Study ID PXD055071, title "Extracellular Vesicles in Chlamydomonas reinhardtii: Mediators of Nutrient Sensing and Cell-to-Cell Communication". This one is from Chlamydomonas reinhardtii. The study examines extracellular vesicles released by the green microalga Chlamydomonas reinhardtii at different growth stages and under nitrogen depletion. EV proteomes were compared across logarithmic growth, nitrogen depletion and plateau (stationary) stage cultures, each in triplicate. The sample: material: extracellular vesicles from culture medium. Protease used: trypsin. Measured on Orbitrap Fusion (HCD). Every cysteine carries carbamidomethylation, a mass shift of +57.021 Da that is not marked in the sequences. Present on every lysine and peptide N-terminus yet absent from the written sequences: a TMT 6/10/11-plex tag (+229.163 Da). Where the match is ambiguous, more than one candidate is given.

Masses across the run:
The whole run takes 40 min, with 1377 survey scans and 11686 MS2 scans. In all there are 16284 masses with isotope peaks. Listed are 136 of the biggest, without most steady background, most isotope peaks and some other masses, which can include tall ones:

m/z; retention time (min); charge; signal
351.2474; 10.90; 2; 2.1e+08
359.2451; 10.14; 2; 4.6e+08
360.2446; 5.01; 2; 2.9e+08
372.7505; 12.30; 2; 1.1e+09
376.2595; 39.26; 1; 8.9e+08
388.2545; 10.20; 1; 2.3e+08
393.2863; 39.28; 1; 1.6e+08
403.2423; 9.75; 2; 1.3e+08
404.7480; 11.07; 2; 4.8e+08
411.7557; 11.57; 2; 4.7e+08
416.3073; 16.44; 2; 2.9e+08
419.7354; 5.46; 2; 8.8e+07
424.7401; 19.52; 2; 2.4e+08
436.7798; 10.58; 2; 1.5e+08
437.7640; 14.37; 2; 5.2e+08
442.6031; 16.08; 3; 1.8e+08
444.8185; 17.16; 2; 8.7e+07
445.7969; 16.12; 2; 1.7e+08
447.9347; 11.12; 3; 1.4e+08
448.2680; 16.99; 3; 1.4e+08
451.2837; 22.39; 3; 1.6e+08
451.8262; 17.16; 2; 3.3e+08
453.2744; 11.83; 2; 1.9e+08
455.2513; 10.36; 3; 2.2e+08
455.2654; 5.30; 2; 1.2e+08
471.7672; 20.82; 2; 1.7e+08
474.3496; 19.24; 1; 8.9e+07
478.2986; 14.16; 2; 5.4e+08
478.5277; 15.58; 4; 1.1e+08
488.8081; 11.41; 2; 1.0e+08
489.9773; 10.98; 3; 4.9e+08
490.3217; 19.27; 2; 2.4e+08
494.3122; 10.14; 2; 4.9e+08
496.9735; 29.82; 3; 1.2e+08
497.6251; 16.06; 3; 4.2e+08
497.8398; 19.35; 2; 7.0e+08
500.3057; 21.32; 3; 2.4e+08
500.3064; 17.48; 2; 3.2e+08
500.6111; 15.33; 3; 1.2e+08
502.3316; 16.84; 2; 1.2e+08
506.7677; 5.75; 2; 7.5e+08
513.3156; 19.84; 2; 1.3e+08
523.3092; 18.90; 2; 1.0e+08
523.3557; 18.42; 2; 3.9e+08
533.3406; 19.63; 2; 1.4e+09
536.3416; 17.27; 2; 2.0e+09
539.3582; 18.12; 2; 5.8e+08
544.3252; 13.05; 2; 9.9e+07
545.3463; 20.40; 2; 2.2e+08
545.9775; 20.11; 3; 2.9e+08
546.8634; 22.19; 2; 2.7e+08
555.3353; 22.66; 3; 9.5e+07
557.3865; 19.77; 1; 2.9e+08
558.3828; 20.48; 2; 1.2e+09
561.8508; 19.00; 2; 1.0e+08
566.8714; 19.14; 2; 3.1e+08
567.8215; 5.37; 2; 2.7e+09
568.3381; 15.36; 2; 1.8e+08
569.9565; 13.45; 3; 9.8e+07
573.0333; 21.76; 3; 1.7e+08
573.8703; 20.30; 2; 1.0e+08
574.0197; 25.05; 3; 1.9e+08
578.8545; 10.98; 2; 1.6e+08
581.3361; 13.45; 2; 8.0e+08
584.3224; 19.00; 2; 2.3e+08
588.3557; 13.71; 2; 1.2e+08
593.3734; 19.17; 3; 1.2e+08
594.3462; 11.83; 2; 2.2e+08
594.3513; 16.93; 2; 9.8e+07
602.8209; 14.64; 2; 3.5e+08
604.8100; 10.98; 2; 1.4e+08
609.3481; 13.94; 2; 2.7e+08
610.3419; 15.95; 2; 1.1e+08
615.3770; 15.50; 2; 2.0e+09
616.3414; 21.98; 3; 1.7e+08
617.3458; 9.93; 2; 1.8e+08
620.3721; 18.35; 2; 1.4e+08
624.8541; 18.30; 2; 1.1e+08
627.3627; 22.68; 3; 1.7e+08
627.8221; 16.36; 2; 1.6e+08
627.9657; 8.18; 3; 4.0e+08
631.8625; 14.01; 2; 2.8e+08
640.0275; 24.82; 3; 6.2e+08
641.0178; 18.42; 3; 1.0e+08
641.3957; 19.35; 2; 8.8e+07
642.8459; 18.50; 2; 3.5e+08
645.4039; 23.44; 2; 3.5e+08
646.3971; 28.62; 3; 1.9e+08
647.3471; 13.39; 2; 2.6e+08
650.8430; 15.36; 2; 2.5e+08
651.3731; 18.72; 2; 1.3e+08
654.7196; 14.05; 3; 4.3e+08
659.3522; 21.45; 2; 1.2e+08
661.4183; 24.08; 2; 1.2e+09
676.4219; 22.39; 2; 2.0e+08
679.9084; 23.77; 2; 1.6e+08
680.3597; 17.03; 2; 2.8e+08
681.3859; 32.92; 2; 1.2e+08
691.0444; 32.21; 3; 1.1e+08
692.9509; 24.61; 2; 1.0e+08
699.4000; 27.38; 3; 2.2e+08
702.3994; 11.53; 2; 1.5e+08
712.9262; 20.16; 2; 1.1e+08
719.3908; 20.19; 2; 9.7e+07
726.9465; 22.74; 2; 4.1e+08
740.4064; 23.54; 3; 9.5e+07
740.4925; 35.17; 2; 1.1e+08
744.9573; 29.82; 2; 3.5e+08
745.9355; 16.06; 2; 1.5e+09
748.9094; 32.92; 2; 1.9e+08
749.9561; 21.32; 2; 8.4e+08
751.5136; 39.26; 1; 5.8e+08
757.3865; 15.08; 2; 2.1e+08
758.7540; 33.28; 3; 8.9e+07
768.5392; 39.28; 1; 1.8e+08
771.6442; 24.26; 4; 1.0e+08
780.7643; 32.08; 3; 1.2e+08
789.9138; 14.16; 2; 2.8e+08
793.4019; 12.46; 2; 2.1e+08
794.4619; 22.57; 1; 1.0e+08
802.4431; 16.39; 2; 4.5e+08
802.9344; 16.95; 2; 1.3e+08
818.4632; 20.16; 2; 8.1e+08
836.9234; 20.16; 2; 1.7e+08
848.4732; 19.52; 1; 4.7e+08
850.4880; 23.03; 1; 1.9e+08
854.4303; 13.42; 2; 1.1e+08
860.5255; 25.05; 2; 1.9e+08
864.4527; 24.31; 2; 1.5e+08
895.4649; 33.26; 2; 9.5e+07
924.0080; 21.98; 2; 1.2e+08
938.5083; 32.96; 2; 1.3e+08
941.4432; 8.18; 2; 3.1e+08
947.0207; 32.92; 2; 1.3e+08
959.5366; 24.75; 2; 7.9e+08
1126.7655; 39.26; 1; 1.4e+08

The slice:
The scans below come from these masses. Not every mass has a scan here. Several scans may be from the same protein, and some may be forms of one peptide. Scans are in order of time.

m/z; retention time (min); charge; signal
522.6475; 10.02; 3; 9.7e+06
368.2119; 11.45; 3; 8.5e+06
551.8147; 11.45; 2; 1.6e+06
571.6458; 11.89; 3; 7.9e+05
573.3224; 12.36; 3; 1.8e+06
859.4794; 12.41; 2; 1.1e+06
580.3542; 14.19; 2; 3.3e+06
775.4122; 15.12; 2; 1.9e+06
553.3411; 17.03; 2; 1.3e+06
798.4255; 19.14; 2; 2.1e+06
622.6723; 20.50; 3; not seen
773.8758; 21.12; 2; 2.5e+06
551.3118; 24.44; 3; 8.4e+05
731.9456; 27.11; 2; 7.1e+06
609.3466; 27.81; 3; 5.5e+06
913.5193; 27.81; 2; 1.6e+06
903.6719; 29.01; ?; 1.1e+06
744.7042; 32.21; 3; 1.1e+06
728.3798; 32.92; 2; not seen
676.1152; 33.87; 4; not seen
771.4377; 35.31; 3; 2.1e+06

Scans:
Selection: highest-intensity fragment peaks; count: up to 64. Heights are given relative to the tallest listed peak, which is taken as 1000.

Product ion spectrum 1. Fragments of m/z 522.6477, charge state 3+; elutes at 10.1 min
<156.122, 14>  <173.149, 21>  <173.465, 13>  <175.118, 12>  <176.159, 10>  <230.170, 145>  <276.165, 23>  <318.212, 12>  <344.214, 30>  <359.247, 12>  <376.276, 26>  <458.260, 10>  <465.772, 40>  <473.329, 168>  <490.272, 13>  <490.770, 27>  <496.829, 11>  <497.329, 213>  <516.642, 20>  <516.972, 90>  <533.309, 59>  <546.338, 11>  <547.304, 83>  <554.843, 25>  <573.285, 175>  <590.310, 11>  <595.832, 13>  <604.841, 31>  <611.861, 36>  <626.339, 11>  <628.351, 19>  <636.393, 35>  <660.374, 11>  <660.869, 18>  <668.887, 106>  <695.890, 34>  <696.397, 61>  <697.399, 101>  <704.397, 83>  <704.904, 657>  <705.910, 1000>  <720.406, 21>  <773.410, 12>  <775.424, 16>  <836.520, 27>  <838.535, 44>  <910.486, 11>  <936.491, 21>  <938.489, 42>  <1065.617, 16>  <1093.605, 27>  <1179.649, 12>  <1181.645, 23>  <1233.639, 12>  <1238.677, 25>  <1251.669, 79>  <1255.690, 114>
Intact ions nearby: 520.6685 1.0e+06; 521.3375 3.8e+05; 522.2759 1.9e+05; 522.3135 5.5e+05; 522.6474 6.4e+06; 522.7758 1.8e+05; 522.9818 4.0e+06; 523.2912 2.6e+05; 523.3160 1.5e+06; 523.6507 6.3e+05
Ions assigned:
- y1, 376.276
- y2, 473.329
- y3, 636.393
- y4^2, 497.329
- y5^2, 554.843
- y6^2, 611.861
- b1, 344.214
- b2, 458.260
- b3, 573.285
- b4^2, 465.772
- b5, 1093.605
- b5^2, 547.304
- b6^2, 595.832
- y1-NH3, 359.247
- a5, 1065.617
- parent-H2O^3, 516.642
- parent-NH3^3, 516.972
- whole tag, 230.170
Leading candidate: NNDKYPK 0.99
From: Intraflagellar transport protein 121 (CHLRE_11g475000v5, A8JFR3)

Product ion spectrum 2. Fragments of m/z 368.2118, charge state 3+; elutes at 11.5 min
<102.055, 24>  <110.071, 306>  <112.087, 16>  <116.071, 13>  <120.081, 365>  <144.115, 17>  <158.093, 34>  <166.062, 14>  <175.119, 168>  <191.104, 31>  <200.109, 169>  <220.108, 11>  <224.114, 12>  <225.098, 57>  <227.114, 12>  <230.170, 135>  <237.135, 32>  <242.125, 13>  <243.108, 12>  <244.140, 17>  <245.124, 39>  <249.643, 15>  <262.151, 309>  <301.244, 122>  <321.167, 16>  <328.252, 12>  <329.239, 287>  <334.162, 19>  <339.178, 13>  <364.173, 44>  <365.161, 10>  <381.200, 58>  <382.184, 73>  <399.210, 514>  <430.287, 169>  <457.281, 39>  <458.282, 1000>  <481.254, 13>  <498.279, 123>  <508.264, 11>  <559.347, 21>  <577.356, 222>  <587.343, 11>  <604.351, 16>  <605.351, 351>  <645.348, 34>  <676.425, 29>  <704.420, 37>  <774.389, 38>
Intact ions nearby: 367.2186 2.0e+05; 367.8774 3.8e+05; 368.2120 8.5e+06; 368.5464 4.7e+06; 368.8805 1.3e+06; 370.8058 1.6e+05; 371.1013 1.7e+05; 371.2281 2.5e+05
Ions assigned:
- y1, 175.119
- y2, 262.151
- y3, 399.210
- y3^2, 200.109
- y4, 498.279
- y4^2, 249.643
- y5, 645.348
- y6, 774.389
- b1, 329.239
- b2, 458.282
- b3, 605.351
- b4, 704.420
- y1-NH3, 158.093
- y2-H2O, 244.140
- y2-NH3, 245.124
- y3-H2O, 381.200
- y3-NH3, 382.184
- y3-H2O^2, 191.104
- y4-NH3, 481.254
- b3-H2O, 587.343
- a1, 301.244
- a2, 430.287
- a3, 577.356
- a4, 676.425
- internal HS, 225.098
- internal VH, 237.135
- imm E, 102.055
- imm H, 110.071
- imm R-NH3, 112.087
- imm F, 120.081
- whole tag, 230.170
Leading candidate: VEFVHSR 0.99
From: non-specific serine/threonine protein kinase (CHLRE_12g549750v5, A8IYG8)

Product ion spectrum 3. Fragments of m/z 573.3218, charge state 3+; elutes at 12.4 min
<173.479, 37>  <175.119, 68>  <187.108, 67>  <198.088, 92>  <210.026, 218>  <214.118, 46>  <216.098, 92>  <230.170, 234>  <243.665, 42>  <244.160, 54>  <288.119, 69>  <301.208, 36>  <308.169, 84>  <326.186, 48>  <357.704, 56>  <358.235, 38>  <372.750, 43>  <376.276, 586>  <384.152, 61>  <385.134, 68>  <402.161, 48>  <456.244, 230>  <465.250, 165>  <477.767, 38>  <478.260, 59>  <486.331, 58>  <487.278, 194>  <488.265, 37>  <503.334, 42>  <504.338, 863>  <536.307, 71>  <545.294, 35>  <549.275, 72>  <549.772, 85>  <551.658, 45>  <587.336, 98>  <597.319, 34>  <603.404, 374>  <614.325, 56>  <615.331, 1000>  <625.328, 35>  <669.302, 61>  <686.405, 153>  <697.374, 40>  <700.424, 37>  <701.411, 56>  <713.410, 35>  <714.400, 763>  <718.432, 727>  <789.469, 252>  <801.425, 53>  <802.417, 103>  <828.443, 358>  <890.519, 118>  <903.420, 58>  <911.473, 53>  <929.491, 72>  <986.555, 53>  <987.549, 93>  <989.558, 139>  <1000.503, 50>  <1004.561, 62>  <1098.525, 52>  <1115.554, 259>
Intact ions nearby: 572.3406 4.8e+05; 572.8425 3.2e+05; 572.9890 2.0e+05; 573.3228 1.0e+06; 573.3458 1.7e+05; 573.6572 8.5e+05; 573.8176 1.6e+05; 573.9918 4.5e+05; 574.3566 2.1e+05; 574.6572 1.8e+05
Ions assigned:
- y1, 376.276
- y2, 504.338
- y3, 603.404
- y4, 718.432
- y5, 789.469
- y6, 890.519
- y7, 1004.561
- b1, 301.208
- b3, 487.278
- b4, 615.331
- b5, 714.400
- b6, 828.443
- b7, 929.491
- b9, 1115.554
- y2-NH3^2, 244.160
- y4-H2O, 700.424
- y4-NH3, 701.411
- y7-H2O, 986.555
- b4-H2O, 597.319
- b5-NH3, 697.374
- b7-H2O, 911.473
- b9-NH3, 1098.525
- a4, 587.336
- a5, 686.405
- internal NT-H2O, 198.088
- internal VN, 214.118
- internal NT, 216.098
- internal TAD, 288.119
- internal NTAD, 402.161
- whole tag, 230.170
Leading candidate: AGEQVNTADVQK 0.99
From: Elongation factor P (CHLRE_16g691000v5, A0A2K3CSJ6)

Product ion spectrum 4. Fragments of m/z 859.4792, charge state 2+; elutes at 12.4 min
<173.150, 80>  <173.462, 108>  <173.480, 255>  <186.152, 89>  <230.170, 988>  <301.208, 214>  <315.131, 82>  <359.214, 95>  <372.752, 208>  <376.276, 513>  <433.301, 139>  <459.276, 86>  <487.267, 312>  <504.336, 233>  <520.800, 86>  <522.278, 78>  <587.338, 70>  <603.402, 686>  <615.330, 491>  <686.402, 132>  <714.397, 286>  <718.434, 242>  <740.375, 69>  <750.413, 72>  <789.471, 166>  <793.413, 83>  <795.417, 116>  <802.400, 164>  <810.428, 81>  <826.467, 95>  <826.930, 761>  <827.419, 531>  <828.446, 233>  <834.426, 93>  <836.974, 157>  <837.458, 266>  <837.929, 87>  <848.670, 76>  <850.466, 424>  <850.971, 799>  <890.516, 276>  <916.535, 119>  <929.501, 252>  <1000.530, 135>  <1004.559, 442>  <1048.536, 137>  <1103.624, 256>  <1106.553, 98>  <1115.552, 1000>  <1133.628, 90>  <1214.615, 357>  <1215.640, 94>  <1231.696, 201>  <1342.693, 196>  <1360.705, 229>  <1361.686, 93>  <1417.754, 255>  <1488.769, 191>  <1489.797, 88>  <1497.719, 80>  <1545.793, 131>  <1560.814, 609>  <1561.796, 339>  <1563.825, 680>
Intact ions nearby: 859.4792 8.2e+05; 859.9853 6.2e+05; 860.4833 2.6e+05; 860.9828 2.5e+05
Same neutral mass as scan 3, at another charge and at about the same time. Shared peaks include scan 3's b9, y1, y2, y3, y4, y5, y6 and y7.
Ions assigned:
- y1, 376.276
- y2, 504.336
- y3, 603.402
- y4, 718.434
- y5, 789.471
- y6, 890.516
- y7, 1004.559
- y8, 1103.624
- y9, 1231.696
- y10, 1360.705
- y11, 1417.754
- b1, 301.208
- b3, 487.267
- b4, 615.330
- b5, 714.397
- b6, 828.446
- b7, 929.501
- b8, 1000.530
- b9, 1115.552
- b10, 1214.615
- b11, 1342.693
- b6-H2O, 810.428
- a3, 459.276
- a4, 587.338
- a5, 686.402
- parent-H2O^2, 850.466
- parent-NH3^2, 850.971
- internal GEQ, 315.131
- whole tag, 230.170
Leading candidate: AGEQVNTADVQK 0.99
From: Elongation factor P (CHLRE_16g691000v5, A0A2K3CSJ6)

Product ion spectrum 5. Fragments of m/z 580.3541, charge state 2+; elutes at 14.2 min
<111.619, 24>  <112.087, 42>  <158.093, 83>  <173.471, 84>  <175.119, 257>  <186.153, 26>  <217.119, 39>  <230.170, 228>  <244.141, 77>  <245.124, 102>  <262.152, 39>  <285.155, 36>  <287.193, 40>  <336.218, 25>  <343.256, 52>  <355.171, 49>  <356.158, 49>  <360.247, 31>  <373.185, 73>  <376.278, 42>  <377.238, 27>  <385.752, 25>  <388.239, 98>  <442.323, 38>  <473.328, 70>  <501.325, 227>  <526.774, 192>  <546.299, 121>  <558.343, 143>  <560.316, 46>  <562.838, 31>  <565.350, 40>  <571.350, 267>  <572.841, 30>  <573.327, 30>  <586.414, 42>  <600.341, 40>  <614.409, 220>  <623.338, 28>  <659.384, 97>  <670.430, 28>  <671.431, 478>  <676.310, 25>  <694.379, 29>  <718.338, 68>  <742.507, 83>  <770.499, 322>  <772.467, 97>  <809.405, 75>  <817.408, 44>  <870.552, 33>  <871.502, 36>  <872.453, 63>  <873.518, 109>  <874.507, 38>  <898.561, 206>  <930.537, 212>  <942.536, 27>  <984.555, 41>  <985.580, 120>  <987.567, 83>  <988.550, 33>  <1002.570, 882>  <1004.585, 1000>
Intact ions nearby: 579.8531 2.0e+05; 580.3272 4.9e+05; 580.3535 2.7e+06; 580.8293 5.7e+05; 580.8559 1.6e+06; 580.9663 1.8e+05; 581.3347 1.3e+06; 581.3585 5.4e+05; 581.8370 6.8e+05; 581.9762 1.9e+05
Ions assigned:
- y1, 175.119
- y2, 262.152
- y5, 546.299
- y6, 659.384
- y7, 772.467
- y8, 873.518
- b1, 287.193
- b2, 388.239
- b3, 501.325
- b4, 614.409
- b5, 671.431
- b6, 770.499
- b7, 898.561
- b8, 985.580
- y1-NH3, 158.093
- y2-H2O, 244.141
- y2-NH3, 245.124
- y3-NH3, 373.185
- a2, 360.247
- a3, 473.328
- a4, 586.414
- a6, 742.507
- parent-H2O^2, 571.350
- internal GVQ, 285.155
- imm R-NH3, 112.087
- whole tag, 230.170
Leading candidate: GTLIGVQSR 0.99
From: Uncharacterized protein (CHLRE_02g095125v5, A0A2K3E1T9)

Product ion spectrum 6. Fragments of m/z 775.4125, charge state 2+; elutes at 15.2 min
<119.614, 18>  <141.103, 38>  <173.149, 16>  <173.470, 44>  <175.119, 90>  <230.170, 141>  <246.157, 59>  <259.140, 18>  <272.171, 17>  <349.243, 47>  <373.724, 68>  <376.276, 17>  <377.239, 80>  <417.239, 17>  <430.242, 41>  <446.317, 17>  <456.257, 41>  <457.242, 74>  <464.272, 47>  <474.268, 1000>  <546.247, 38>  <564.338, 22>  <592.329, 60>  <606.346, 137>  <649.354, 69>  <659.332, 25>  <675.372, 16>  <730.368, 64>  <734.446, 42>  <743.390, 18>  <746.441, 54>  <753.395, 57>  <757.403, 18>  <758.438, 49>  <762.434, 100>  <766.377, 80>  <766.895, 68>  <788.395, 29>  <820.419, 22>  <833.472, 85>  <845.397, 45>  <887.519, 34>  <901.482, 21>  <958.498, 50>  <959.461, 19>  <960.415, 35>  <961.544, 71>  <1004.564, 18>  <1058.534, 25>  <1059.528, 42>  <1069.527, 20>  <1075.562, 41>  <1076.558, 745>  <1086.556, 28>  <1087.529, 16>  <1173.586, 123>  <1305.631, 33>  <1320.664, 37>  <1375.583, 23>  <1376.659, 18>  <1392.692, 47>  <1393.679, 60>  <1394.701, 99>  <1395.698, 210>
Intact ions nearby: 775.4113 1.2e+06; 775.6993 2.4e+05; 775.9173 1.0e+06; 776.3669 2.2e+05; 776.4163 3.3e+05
Ions assigned:
- y1, 175.119
- y4, 474.268
- y7, 788.395
- y8, 901.482
- y9, 958.498
- y10, 1086.556
- y11, 1173.586
- b1, 377.239
- b2, 464.272
- b3, 592.329
- b4, 649.354
- b5, 762.434
- b6, 833.472
- b8, 1076.558
- y2-NH3, 259.140
- y4-H2O, 456.257
- y4-NH3, 457.242
- y10-NH3, 1069.527
- b8-NH3, 1059.528
- a1, 349.243
- a3, 564.338
- a5, 734.446
- parent-NH3^2, 766.895
- whole tag, 230.170
Leading candidate: FSQGLAQDPTTR 0.99
From: Photosystem I P700 chlorophyll a apoprotein A2 (psaB, P09144)

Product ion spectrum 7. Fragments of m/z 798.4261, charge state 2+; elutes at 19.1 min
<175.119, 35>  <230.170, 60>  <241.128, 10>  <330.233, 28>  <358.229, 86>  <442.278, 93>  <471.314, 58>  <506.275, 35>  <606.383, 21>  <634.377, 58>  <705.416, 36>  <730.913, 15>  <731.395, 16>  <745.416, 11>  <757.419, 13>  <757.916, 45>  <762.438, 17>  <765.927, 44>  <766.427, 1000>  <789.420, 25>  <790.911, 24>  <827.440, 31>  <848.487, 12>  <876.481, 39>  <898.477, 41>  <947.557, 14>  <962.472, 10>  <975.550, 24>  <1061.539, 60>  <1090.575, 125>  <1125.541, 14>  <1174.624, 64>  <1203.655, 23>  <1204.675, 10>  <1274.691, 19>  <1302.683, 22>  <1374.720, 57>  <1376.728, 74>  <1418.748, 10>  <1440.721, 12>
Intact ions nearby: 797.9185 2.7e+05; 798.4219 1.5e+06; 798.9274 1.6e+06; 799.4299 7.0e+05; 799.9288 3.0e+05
Ions assigned:
- y1, 175.119
- y4, 506.275
- y9, 962.472
- y10, 1125.541
- b1, 358.229
- b2, 471.314
- b3, 634.377
- b4, 705.416
- b5, 762.438
- b6, 876.481
- b7, 975.550
- b8, 1090.575
- b9, 1203.655
- b10, 1274.691
- y4-CH4SO, 442.278
- y8-CH4SO, 827.440
- y9-CH4SO, 898.477
- y10-CH4SO, 1061.539
- y11-CH4SO, 1174.624
- b5-NH3, 745.416
- a1, 330.233
- a3, 606.383
- a6, 848.487
- a7, 947.557
- parent-CH4SO^2, 766.427
- parent-H2O^2, 789.420
- whole tag, 230.170
Leading candidate: QLYAGNVDLAM(+15.99)R 0.99
From: Intraflagellar transport protein 121 (CHLRE_11g475000v5, A8JFR3)

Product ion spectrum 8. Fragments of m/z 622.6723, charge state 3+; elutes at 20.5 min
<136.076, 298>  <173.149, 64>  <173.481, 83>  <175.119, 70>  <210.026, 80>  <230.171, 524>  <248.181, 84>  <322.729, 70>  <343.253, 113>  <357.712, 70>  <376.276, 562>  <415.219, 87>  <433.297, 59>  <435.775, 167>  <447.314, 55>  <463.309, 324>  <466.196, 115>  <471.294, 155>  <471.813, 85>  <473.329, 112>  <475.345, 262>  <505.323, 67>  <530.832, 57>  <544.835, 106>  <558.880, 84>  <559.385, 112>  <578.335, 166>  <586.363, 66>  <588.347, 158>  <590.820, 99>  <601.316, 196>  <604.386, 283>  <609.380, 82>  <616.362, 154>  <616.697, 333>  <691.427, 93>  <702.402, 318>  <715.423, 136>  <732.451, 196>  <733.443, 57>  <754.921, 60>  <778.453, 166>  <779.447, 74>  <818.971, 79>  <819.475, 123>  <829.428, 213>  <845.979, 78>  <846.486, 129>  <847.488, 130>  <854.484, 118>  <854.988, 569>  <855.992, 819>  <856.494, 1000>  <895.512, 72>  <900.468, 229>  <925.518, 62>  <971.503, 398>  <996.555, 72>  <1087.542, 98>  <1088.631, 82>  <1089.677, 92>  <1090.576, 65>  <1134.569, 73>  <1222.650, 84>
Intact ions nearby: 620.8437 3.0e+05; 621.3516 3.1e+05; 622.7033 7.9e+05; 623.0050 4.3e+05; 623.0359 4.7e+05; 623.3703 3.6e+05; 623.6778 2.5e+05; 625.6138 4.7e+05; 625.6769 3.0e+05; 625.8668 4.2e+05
Ions assigned:
- y1, 376.276
- y2, 475.345
- y3, 604.386
- y4, 732.451
- y5, 895.512
- b3, 601.316
- b5, 829.428
- b6, 900.468
- b7, 971.503
- b8, 1134.569
- y4-NH3, 715.423
- imm Y, 136.076
- whole tag, 230.171
Leading candidate: NEQLDAAYQEVK 0.99
From: YdbS-like PH domain-containing protein (CHLRE_08g358540v5, A0A2K3DG80)
Probable second peptide in the scan: GKPEAFSLDSK, charge 3, m/z 622.70; its peaks: y2 463.309, y3 578.335, y5 778.453, y6 925.518, y7 996.555, y9 1222.650

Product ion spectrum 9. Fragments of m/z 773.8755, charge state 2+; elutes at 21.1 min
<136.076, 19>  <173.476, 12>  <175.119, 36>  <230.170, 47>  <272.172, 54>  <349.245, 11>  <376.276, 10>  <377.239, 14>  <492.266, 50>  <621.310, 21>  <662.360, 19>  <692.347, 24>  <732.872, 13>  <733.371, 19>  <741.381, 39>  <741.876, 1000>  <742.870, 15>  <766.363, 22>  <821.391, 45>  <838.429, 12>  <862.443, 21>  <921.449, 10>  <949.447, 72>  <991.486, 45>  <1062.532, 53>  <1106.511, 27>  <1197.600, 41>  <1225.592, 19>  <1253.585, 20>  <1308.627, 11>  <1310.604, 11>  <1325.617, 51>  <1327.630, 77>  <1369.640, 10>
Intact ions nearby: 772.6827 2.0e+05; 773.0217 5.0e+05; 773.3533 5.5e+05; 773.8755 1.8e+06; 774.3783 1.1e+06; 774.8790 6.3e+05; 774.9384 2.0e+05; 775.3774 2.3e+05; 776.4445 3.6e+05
Ions assigned:
- y1, 175.119
- b1, 377.239
- b2, 492.266
- b3, 621.310
- b4, 692.347
- b5, 821.391
- b6, 949.447
- b7, 1062.532
- b8, 1225.592
- y5-CH4SO, 662.360
- y7-CH4SO, 862.443
- y8-CH4SO, 991.486
- y9-CH4SO, 1106.511
- b9-CH4SO, 1308.627
- a1, 349.245
- a6, 921.449
- a8, 1197.600
- parent-CH4SO^2, 741.876
- imm Y, 136.076
- whole tag, 230.170
Leading candidate: FDEAEQLYM(+15.99)R 0.99
From: Intraflagellar transport protein 121 (CHLRE_11g475000v5, A8JFR3)

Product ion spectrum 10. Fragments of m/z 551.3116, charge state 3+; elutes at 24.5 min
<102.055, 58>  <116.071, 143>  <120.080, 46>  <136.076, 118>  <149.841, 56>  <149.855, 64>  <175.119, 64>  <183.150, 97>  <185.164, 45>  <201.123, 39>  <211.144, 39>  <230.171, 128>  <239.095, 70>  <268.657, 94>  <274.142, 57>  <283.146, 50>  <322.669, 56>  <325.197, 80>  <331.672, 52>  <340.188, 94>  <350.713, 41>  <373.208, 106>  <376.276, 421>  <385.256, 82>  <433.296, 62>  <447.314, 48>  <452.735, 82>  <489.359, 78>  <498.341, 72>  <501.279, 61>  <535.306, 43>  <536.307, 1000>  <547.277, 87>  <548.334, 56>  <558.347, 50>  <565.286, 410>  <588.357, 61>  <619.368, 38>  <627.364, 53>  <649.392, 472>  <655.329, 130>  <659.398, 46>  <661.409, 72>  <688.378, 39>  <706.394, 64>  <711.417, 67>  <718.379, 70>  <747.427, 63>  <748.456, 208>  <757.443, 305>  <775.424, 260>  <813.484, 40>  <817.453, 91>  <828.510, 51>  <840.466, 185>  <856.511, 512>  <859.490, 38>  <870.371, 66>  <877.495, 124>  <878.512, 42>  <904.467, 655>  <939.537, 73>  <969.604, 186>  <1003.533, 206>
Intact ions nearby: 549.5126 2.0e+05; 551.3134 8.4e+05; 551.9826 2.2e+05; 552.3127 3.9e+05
Ions assigned:
- y1, 376.276
- y2, 536.307
- y2^2, 268.657
- y3, 649.392
- y3^2, 325.197
- y4, 748.456
- y5, 877.495
- b3, 565.286
- b5, 775.424
- b6, 904.467
- b7, 1003.533
- y5-H2O, 859.490
- b3-H2O, 547.277
- b6-CH4SO, 840.466
- b7-CH4SO, 939.537
- a5, 747.427
- internal PI-CO, 183.150
- internal PI, 211.144
- internal PIE, 340.188
- imm E, 102.055
- whole tag, 230.171
Leading candidate: M(+15.99)STPIEVLCK 0.99
From: non-specific serine/threonine protein kinase (CHLRE_12g549750v5, A8IYG8)

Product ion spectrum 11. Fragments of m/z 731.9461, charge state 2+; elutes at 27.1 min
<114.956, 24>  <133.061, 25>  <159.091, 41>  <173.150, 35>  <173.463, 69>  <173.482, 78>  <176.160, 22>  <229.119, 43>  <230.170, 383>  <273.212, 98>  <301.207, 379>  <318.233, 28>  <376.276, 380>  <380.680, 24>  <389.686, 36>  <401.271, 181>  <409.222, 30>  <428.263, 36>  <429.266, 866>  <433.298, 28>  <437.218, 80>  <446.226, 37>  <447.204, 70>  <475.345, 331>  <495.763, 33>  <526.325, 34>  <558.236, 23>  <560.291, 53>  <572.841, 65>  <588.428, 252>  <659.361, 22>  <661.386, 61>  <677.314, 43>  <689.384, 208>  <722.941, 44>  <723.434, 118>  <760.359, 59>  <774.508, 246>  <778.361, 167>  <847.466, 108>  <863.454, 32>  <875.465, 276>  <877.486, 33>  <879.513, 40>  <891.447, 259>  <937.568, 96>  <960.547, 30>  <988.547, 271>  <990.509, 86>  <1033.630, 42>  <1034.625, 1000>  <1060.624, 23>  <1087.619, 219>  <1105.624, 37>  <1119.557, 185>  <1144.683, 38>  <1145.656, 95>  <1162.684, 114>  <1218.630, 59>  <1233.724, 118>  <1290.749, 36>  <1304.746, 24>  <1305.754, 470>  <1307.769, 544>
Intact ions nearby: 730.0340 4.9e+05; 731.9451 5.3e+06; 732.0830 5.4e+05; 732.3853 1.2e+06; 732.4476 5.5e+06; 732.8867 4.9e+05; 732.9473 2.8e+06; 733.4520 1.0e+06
Ions assigned:
- y1, 376.276
- y2, 475.345
- y3, 588.428
- y4, 774.508
- y5, 937.568
- y6, 1034.625
- y7, 1162.684
- b1, 301.207
- b2, 429.266
- b3, 526.325
- b4, 689.384
- b5, 875.465
- b6, 988.547
- b7, 1087.619
- y7-NH3, 1145.656
- a1, 273.212
- a2, 401.271
- a4, 661.386
- a5, 847.466
- a6, 960.547
- parent-H2O^2, 722.941
- parent-NH3^2, 723.434
- internal PYW, 447.204
- internal PYWI, 560.291
- internal PYWIV, 659.361
- imm W, 159.091
- whole tag, 230.170
Leading candidate: AQPYWIVK 0.99
From: Granulins domain-containing protein (CHLRE_05g247851v5, A8I5R9)

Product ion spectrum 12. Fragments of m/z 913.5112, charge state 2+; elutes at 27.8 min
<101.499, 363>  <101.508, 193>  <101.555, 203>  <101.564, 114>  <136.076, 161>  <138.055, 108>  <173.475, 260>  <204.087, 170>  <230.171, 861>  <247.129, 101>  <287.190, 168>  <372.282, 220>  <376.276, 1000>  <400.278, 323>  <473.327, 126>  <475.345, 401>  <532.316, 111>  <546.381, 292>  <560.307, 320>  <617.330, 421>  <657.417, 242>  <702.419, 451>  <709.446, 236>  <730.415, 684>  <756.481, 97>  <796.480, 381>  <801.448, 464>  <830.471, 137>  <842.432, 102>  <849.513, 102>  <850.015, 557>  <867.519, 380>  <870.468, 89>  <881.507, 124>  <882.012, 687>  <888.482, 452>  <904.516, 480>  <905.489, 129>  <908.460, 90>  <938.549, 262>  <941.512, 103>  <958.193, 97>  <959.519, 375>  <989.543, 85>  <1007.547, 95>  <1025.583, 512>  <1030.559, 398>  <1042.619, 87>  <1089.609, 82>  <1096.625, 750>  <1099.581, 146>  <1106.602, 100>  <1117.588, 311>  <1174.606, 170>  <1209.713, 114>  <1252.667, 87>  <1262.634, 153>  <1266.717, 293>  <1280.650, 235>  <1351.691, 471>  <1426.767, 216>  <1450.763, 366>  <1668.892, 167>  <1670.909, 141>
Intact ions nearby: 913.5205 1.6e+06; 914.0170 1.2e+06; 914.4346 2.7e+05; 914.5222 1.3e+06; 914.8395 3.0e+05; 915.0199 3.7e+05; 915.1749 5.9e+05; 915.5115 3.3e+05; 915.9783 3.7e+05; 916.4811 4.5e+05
Ions assigned:
- y1, 376.276
- y2, 475.345
- y3, 546.381
- y4, 709.446
- y5, 796.480
- y6, 867.519
- y7, 938.549
- y8, 1025.583
- y9, 1096.625
- y10, 1209.713
- y11, 1266.717
- y12, 1426.767
- b1, 287.190
- b2, 400.278
- b3, 560.307
- b4, 617.330
- b5, 730.415
- b6, 801.448
- b7, 888.482
- b8, 959.519
- b9, 1030.559
- b10, 1117.588
- b11, 1280.650
- b12, 1351.691
- b13, 1450.763
- y6-H2O, 849.513
- b7-H2O, 870.468
- b8-H2O, 941.512
- b10-H2O, 1099.581
- b11-H2O, 1262.634
- a2, 372.282
- a3, 532.316
- a5, 702.419
- parent-H2O^2, 904.516
- imm Y, 136.076
- whole tag, 230.171
Leading candidate: GLCGIASAASYAVK 0.90
From: Granulins domain-containing protein (CHLRE_05g247851v5, A8I5R9)

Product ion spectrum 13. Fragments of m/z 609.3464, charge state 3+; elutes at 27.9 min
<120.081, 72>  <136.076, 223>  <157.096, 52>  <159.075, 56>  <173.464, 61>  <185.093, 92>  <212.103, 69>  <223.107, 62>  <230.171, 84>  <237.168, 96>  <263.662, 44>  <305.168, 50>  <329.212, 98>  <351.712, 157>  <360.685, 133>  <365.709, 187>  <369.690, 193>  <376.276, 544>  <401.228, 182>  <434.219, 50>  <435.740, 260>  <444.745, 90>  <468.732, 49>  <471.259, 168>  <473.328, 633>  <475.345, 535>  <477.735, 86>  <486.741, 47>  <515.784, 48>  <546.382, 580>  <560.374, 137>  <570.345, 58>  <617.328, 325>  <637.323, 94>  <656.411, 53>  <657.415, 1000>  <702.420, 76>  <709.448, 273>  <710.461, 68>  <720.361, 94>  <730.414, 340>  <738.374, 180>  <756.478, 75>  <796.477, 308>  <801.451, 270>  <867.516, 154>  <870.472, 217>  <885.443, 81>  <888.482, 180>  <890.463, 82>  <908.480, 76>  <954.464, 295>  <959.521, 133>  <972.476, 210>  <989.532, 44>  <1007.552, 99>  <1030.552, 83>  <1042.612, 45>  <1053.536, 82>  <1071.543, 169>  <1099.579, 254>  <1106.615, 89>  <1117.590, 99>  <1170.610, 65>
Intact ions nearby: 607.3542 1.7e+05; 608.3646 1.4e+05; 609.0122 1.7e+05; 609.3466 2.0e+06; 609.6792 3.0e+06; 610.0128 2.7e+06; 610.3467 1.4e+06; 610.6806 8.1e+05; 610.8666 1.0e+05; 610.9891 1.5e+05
The same neutral mass as scan 12, at another charge and at about the same time. The peaks in common include scan 12's b9, b10, y1, y2, y3, y4, y5 and y6.
Ions assigned:
- y1, 376.276
- y2, 475.345
- y3, 546.382
- y4, 709.448
- y5, 796.477
- y6, 867.516
- b4, 617.328
- b5, 730.414
- b6, 801.451
- b7, 888.482
- b8, 959.521
- b9, 1030.552
- b10, 1117.590
- b7-H2O, 870.472
- b10-H2O, 1099.579
- a5, 702.420
- internal AS, 159.075
- imm Y, 136.076
- whole tag, 230.171
Leading candidate: GLCGIASAASYAVK 0.99
From: Granulins domain-containing protein (CHLRE_05g247851v5, A8I5R9)

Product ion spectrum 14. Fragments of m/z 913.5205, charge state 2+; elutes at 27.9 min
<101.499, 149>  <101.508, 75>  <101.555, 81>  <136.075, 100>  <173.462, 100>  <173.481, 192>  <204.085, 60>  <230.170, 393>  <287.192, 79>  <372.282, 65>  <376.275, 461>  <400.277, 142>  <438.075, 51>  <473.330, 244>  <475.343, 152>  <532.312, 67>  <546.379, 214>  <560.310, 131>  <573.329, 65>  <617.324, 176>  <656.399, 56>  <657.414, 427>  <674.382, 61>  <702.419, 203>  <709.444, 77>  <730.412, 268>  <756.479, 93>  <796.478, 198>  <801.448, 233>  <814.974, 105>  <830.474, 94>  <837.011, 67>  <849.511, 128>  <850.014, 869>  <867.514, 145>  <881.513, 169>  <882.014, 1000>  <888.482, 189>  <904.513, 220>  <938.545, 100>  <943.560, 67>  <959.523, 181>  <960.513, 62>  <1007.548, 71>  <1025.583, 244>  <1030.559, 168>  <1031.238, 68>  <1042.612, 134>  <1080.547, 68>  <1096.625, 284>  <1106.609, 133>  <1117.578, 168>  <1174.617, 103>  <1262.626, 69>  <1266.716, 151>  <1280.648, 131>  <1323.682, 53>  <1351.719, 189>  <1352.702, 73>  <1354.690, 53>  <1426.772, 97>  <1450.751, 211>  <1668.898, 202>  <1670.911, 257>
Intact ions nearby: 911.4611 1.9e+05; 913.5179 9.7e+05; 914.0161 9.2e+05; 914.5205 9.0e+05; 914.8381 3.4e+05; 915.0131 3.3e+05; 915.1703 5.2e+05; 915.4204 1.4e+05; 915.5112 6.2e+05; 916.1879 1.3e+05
The same neutral mass as scan 13, in a different charge state and at about the same time. Recurring here: scan 13's b9, b10, y1, y2, y3, y4, y5 and y6.
Ions assigned:
- y1, 376.275
- y2, 475.343
- y3, 546.379
- y4, 709.444
- y5, 796.478
- y6, 867.514
- y7, 938.545
- y8, 1025.583
- y9, 1096.625
- y11, 1266.716
- y12, 1426.772
- b1, 287.192
- b2, 400.277
- b3, 560.310
- b4, 617.324
- b5, 730.412
- b6, 801.448
- b7, 888.482
- b8, 959.523
- b9, 1030.559
- b10, 1117.578
- b11, 1280.648
- b13, 1450.751
- y6-H2O, 849.511
- b11-H2O, 1262.626
- a2, 372.282
- a3, 532.312
- a5, 702.419
- parent-H2O^2, 904.513
- imm Y, 136.075
- whole tag, 230.170
Leading candidate: GLCGIASAASYAVK 0.99
From: Granulins domain-containing protein (CHLRE_05g247851v5, A8I5R9)

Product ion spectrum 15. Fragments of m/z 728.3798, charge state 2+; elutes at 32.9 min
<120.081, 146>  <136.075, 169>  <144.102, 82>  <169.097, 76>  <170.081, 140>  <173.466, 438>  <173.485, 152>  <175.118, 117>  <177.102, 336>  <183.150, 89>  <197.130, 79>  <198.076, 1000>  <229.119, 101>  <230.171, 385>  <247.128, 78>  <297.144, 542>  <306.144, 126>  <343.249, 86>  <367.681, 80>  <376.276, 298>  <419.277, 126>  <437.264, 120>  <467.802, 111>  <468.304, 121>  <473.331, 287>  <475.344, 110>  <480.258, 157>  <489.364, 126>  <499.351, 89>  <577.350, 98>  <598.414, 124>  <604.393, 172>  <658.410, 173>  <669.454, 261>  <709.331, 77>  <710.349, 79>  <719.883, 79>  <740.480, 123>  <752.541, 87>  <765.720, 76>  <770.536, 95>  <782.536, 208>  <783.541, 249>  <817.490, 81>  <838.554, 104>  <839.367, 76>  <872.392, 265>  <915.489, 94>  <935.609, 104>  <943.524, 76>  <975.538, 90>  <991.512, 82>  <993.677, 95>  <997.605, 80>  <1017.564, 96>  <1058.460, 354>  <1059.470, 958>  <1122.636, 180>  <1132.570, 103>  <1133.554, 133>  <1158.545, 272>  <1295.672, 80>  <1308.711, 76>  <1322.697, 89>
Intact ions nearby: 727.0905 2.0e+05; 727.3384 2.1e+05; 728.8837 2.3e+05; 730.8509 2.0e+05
Ions assigned: no ion series assigned
Leading candidate: unassigned

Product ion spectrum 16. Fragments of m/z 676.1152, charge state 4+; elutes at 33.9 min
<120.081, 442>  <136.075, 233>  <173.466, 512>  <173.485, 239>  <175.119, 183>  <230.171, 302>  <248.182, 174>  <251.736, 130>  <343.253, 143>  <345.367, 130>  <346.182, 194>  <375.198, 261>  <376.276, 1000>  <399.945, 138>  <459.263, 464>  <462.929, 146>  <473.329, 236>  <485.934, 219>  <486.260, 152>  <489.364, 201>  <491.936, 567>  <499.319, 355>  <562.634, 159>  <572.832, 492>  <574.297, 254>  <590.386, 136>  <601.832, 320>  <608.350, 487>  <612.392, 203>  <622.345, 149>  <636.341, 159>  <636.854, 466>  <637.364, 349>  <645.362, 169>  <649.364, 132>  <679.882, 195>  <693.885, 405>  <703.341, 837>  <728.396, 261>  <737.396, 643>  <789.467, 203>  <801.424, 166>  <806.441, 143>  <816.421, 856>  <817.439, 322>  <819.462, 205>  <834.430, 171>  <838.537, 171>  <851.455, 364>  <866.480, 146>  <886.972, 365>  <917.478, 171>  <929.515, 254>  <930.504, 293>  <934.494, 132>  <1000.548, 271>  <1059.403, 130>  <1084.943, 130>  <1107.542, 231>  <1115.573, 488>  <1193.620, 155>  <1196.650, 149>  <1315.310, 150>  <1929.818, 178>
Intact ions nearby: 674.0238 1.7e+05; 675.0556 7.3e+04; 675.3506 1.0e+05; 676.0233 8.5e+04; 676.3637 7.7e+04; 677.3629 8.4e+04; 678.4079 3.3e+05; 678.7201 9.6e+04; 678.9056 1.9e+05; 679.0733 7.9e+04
Ions assigned:
- y1, 175.119
- y4, 346.182
- y5, 459.263
- y6, 574.297
- y7, 703.341
- y8, 816.421
- y9, 929.515
- y10, 1000.548
- y11, 1115.573
- b7^2, 499.319
- b8^2, 572.832
- b9^2, 608.350
- b10^2, 636.854
- b11^2, 693.885
- b12^2, 737.396
- b14^2, 851.455
- b15^2, 886.972
- b12-H2O^2, 728.396
- whole tag, 230.171
Leading candidate: KAPGGGAM(+15.99)AGNSLDALLEDLGGGR 0.99
From: Intraflagellar transport protein 121 (CHLRE_11g475000v5, A8JFR3)

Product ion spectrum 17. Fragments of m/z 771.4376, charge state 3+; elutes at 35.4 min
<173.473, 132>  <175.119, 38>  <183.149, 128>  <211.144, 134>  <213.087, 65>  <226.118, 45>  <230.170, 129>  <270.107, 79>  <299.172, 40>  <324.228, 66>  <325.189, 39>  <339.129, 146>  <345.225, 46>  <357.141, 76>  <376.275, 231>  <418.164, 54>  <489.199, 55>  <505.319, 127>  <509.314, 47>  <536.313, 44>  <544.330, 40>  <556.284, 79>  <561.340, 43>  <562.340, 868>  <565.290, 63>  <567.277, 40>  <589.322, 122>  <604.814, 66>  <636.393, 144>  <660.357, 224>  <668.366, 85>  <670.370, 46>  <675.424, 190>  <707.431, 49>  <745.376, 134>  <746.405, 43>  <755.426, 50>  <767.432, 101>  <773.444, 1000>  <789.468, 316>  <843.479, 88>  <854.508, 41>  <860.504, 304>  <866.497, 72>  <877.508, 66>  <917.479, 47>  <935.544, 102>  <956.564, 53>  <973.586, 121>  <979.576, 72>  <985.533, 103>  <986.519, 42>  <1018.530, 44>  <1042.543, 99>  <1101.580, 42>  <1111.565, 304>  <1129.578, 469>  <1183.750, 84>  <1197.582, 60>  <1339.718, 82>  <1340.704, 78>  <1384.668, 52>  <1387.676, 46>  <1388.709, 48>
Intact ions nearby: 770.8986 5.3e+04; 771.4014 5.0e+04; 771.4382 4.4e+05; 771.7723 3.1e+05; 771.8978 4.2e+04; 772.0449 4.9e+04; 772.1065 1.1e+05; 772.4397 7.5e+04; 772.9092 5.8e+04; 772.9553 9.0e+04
Ions assigned:
- y1, 376.275
- y2, 505.319
- y3, 562.340
- y4, 675.424
- y5, 789.468
- y6, 860.504
- y7, 973.586
- b3, 589.322
- b4, 660.357
- b5, 773.444
- b7, 985.533
- b8, 1042.543
- b9, 1129.578
- b11, 1339.718
- y3-H2O, 544.330
- y6-NH3, 843.479
- y7-NH3, 956.564
- b5-H2O, 755.426
- b9-H2O, 1111.565
- a9, 1101.580
- internal LP-CO, 183.149
- internal LP, 211.144
- internal PD, 213.087
- internal PDG, 270.107
- internal LAN, 299.172
- internal PLL, 324.228
- internal PDGS, 357.141
- internal PDGSPL, 567.277
- whole tag, 230.170
Leading candidate: LMDALPDGSPLLANIGEK 0.99
From: Intraflagellar transport protein 121 (CHLRE_11g475000v5, A8JFR3)

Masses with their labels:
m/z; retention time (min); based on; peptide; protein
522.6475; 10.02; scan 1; NNDKYPK; Intraflagellar transport protein 121 (A8JFR3)
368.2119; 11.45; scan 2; VEFVHSR; non-specific serine/threonine protein kinase (A8IYG8)
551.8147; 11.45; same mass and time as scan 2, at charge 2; VEFVHSR; non-specific serine/threonine protein kinase (A8IYG8)
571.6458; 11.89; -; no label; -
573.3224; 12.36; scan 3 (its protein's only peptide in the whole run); AGEQVNTADVQK; Elongation factor P (A0A2K3CSJ6) (rests on one peptide)
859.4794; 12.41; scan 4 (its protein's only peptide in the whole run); AGEQVNTADVQK; Elongation factor P (A0A2K3CSJ6) (rests on one peptide)
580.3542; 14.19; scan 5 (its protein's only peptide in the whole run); GTLIGVQSR; Uncharacterized protein (A0A2K3E1T9) (rests on one peptide)
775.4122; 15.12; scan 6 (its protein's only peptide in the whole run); FSQGLAQDPTTR; psaB (rests on one peptide)
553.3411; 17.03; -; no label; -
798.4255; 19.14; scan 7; QLYAGNVDLAM(+15.99)R; Intraflagellar transport protein 121 (A8JFR3)
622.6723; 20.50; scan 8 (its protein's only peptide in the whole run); NEQLDAAYQEVK; YdbS-like PH domain-containing protein (A0A2K3DG80) (rests on one peptide)
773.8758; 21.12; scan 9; FDEAEQLYM(+15.99)R; Intraflagellar transport protein 121 (A8JFR3)
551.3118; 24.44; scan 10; M(+15.99)STPIEVLCK; non-specific serine/threonine protein kinase (A8IYG8)
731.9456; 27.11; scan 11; AQPYWIVK; Granulins domain-containing protein (A8I5R9)
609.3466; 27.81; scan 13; GLCGIASAASYAVK; Granulins domain-containing protein (A8I5R9)
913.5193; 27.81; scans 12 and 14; GLCGIASAASYAVK; Granulins domain-containing protein (A8I5R9)
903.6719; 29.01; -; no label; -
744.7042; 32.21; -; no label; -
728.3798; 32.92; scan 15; no label; -
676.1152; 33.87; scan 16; KAPGGGAM(+15.99)AGNSLDALLEDLGGGR; Intraflagellar transport protein 121 (A8JFR3)
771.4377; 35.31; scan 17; LMDALPDGSPLLANIGEK; Intraflagellar transport protein 121 (A8JFR3)

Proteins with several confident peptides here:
- Scans 1, 7, 9, 16 and 17: 5 peptides of Intraflagellar transport protein 121 (CHLRE_11g475000v5, A8JFR3). These scans cover residues 369-375, 745-754, 837-854, 1039-1050 and 1131-1154 of its 1224 residues.
- Scans 2 and 10: 2 peptides of non-specific serine/threonine protein kinase (CHLRE_12g549750v5, A8IYG8). These scans cover residues 118-124 and 235-244 of its 333 residues.
- Scans 11, 12, 13 and 14: 2 peptides of Granulins domain-containing protein (CHLRE_05g247851v5, A8I5R9). These scans cover residues 307-314 and 337-350 of its 498 residues.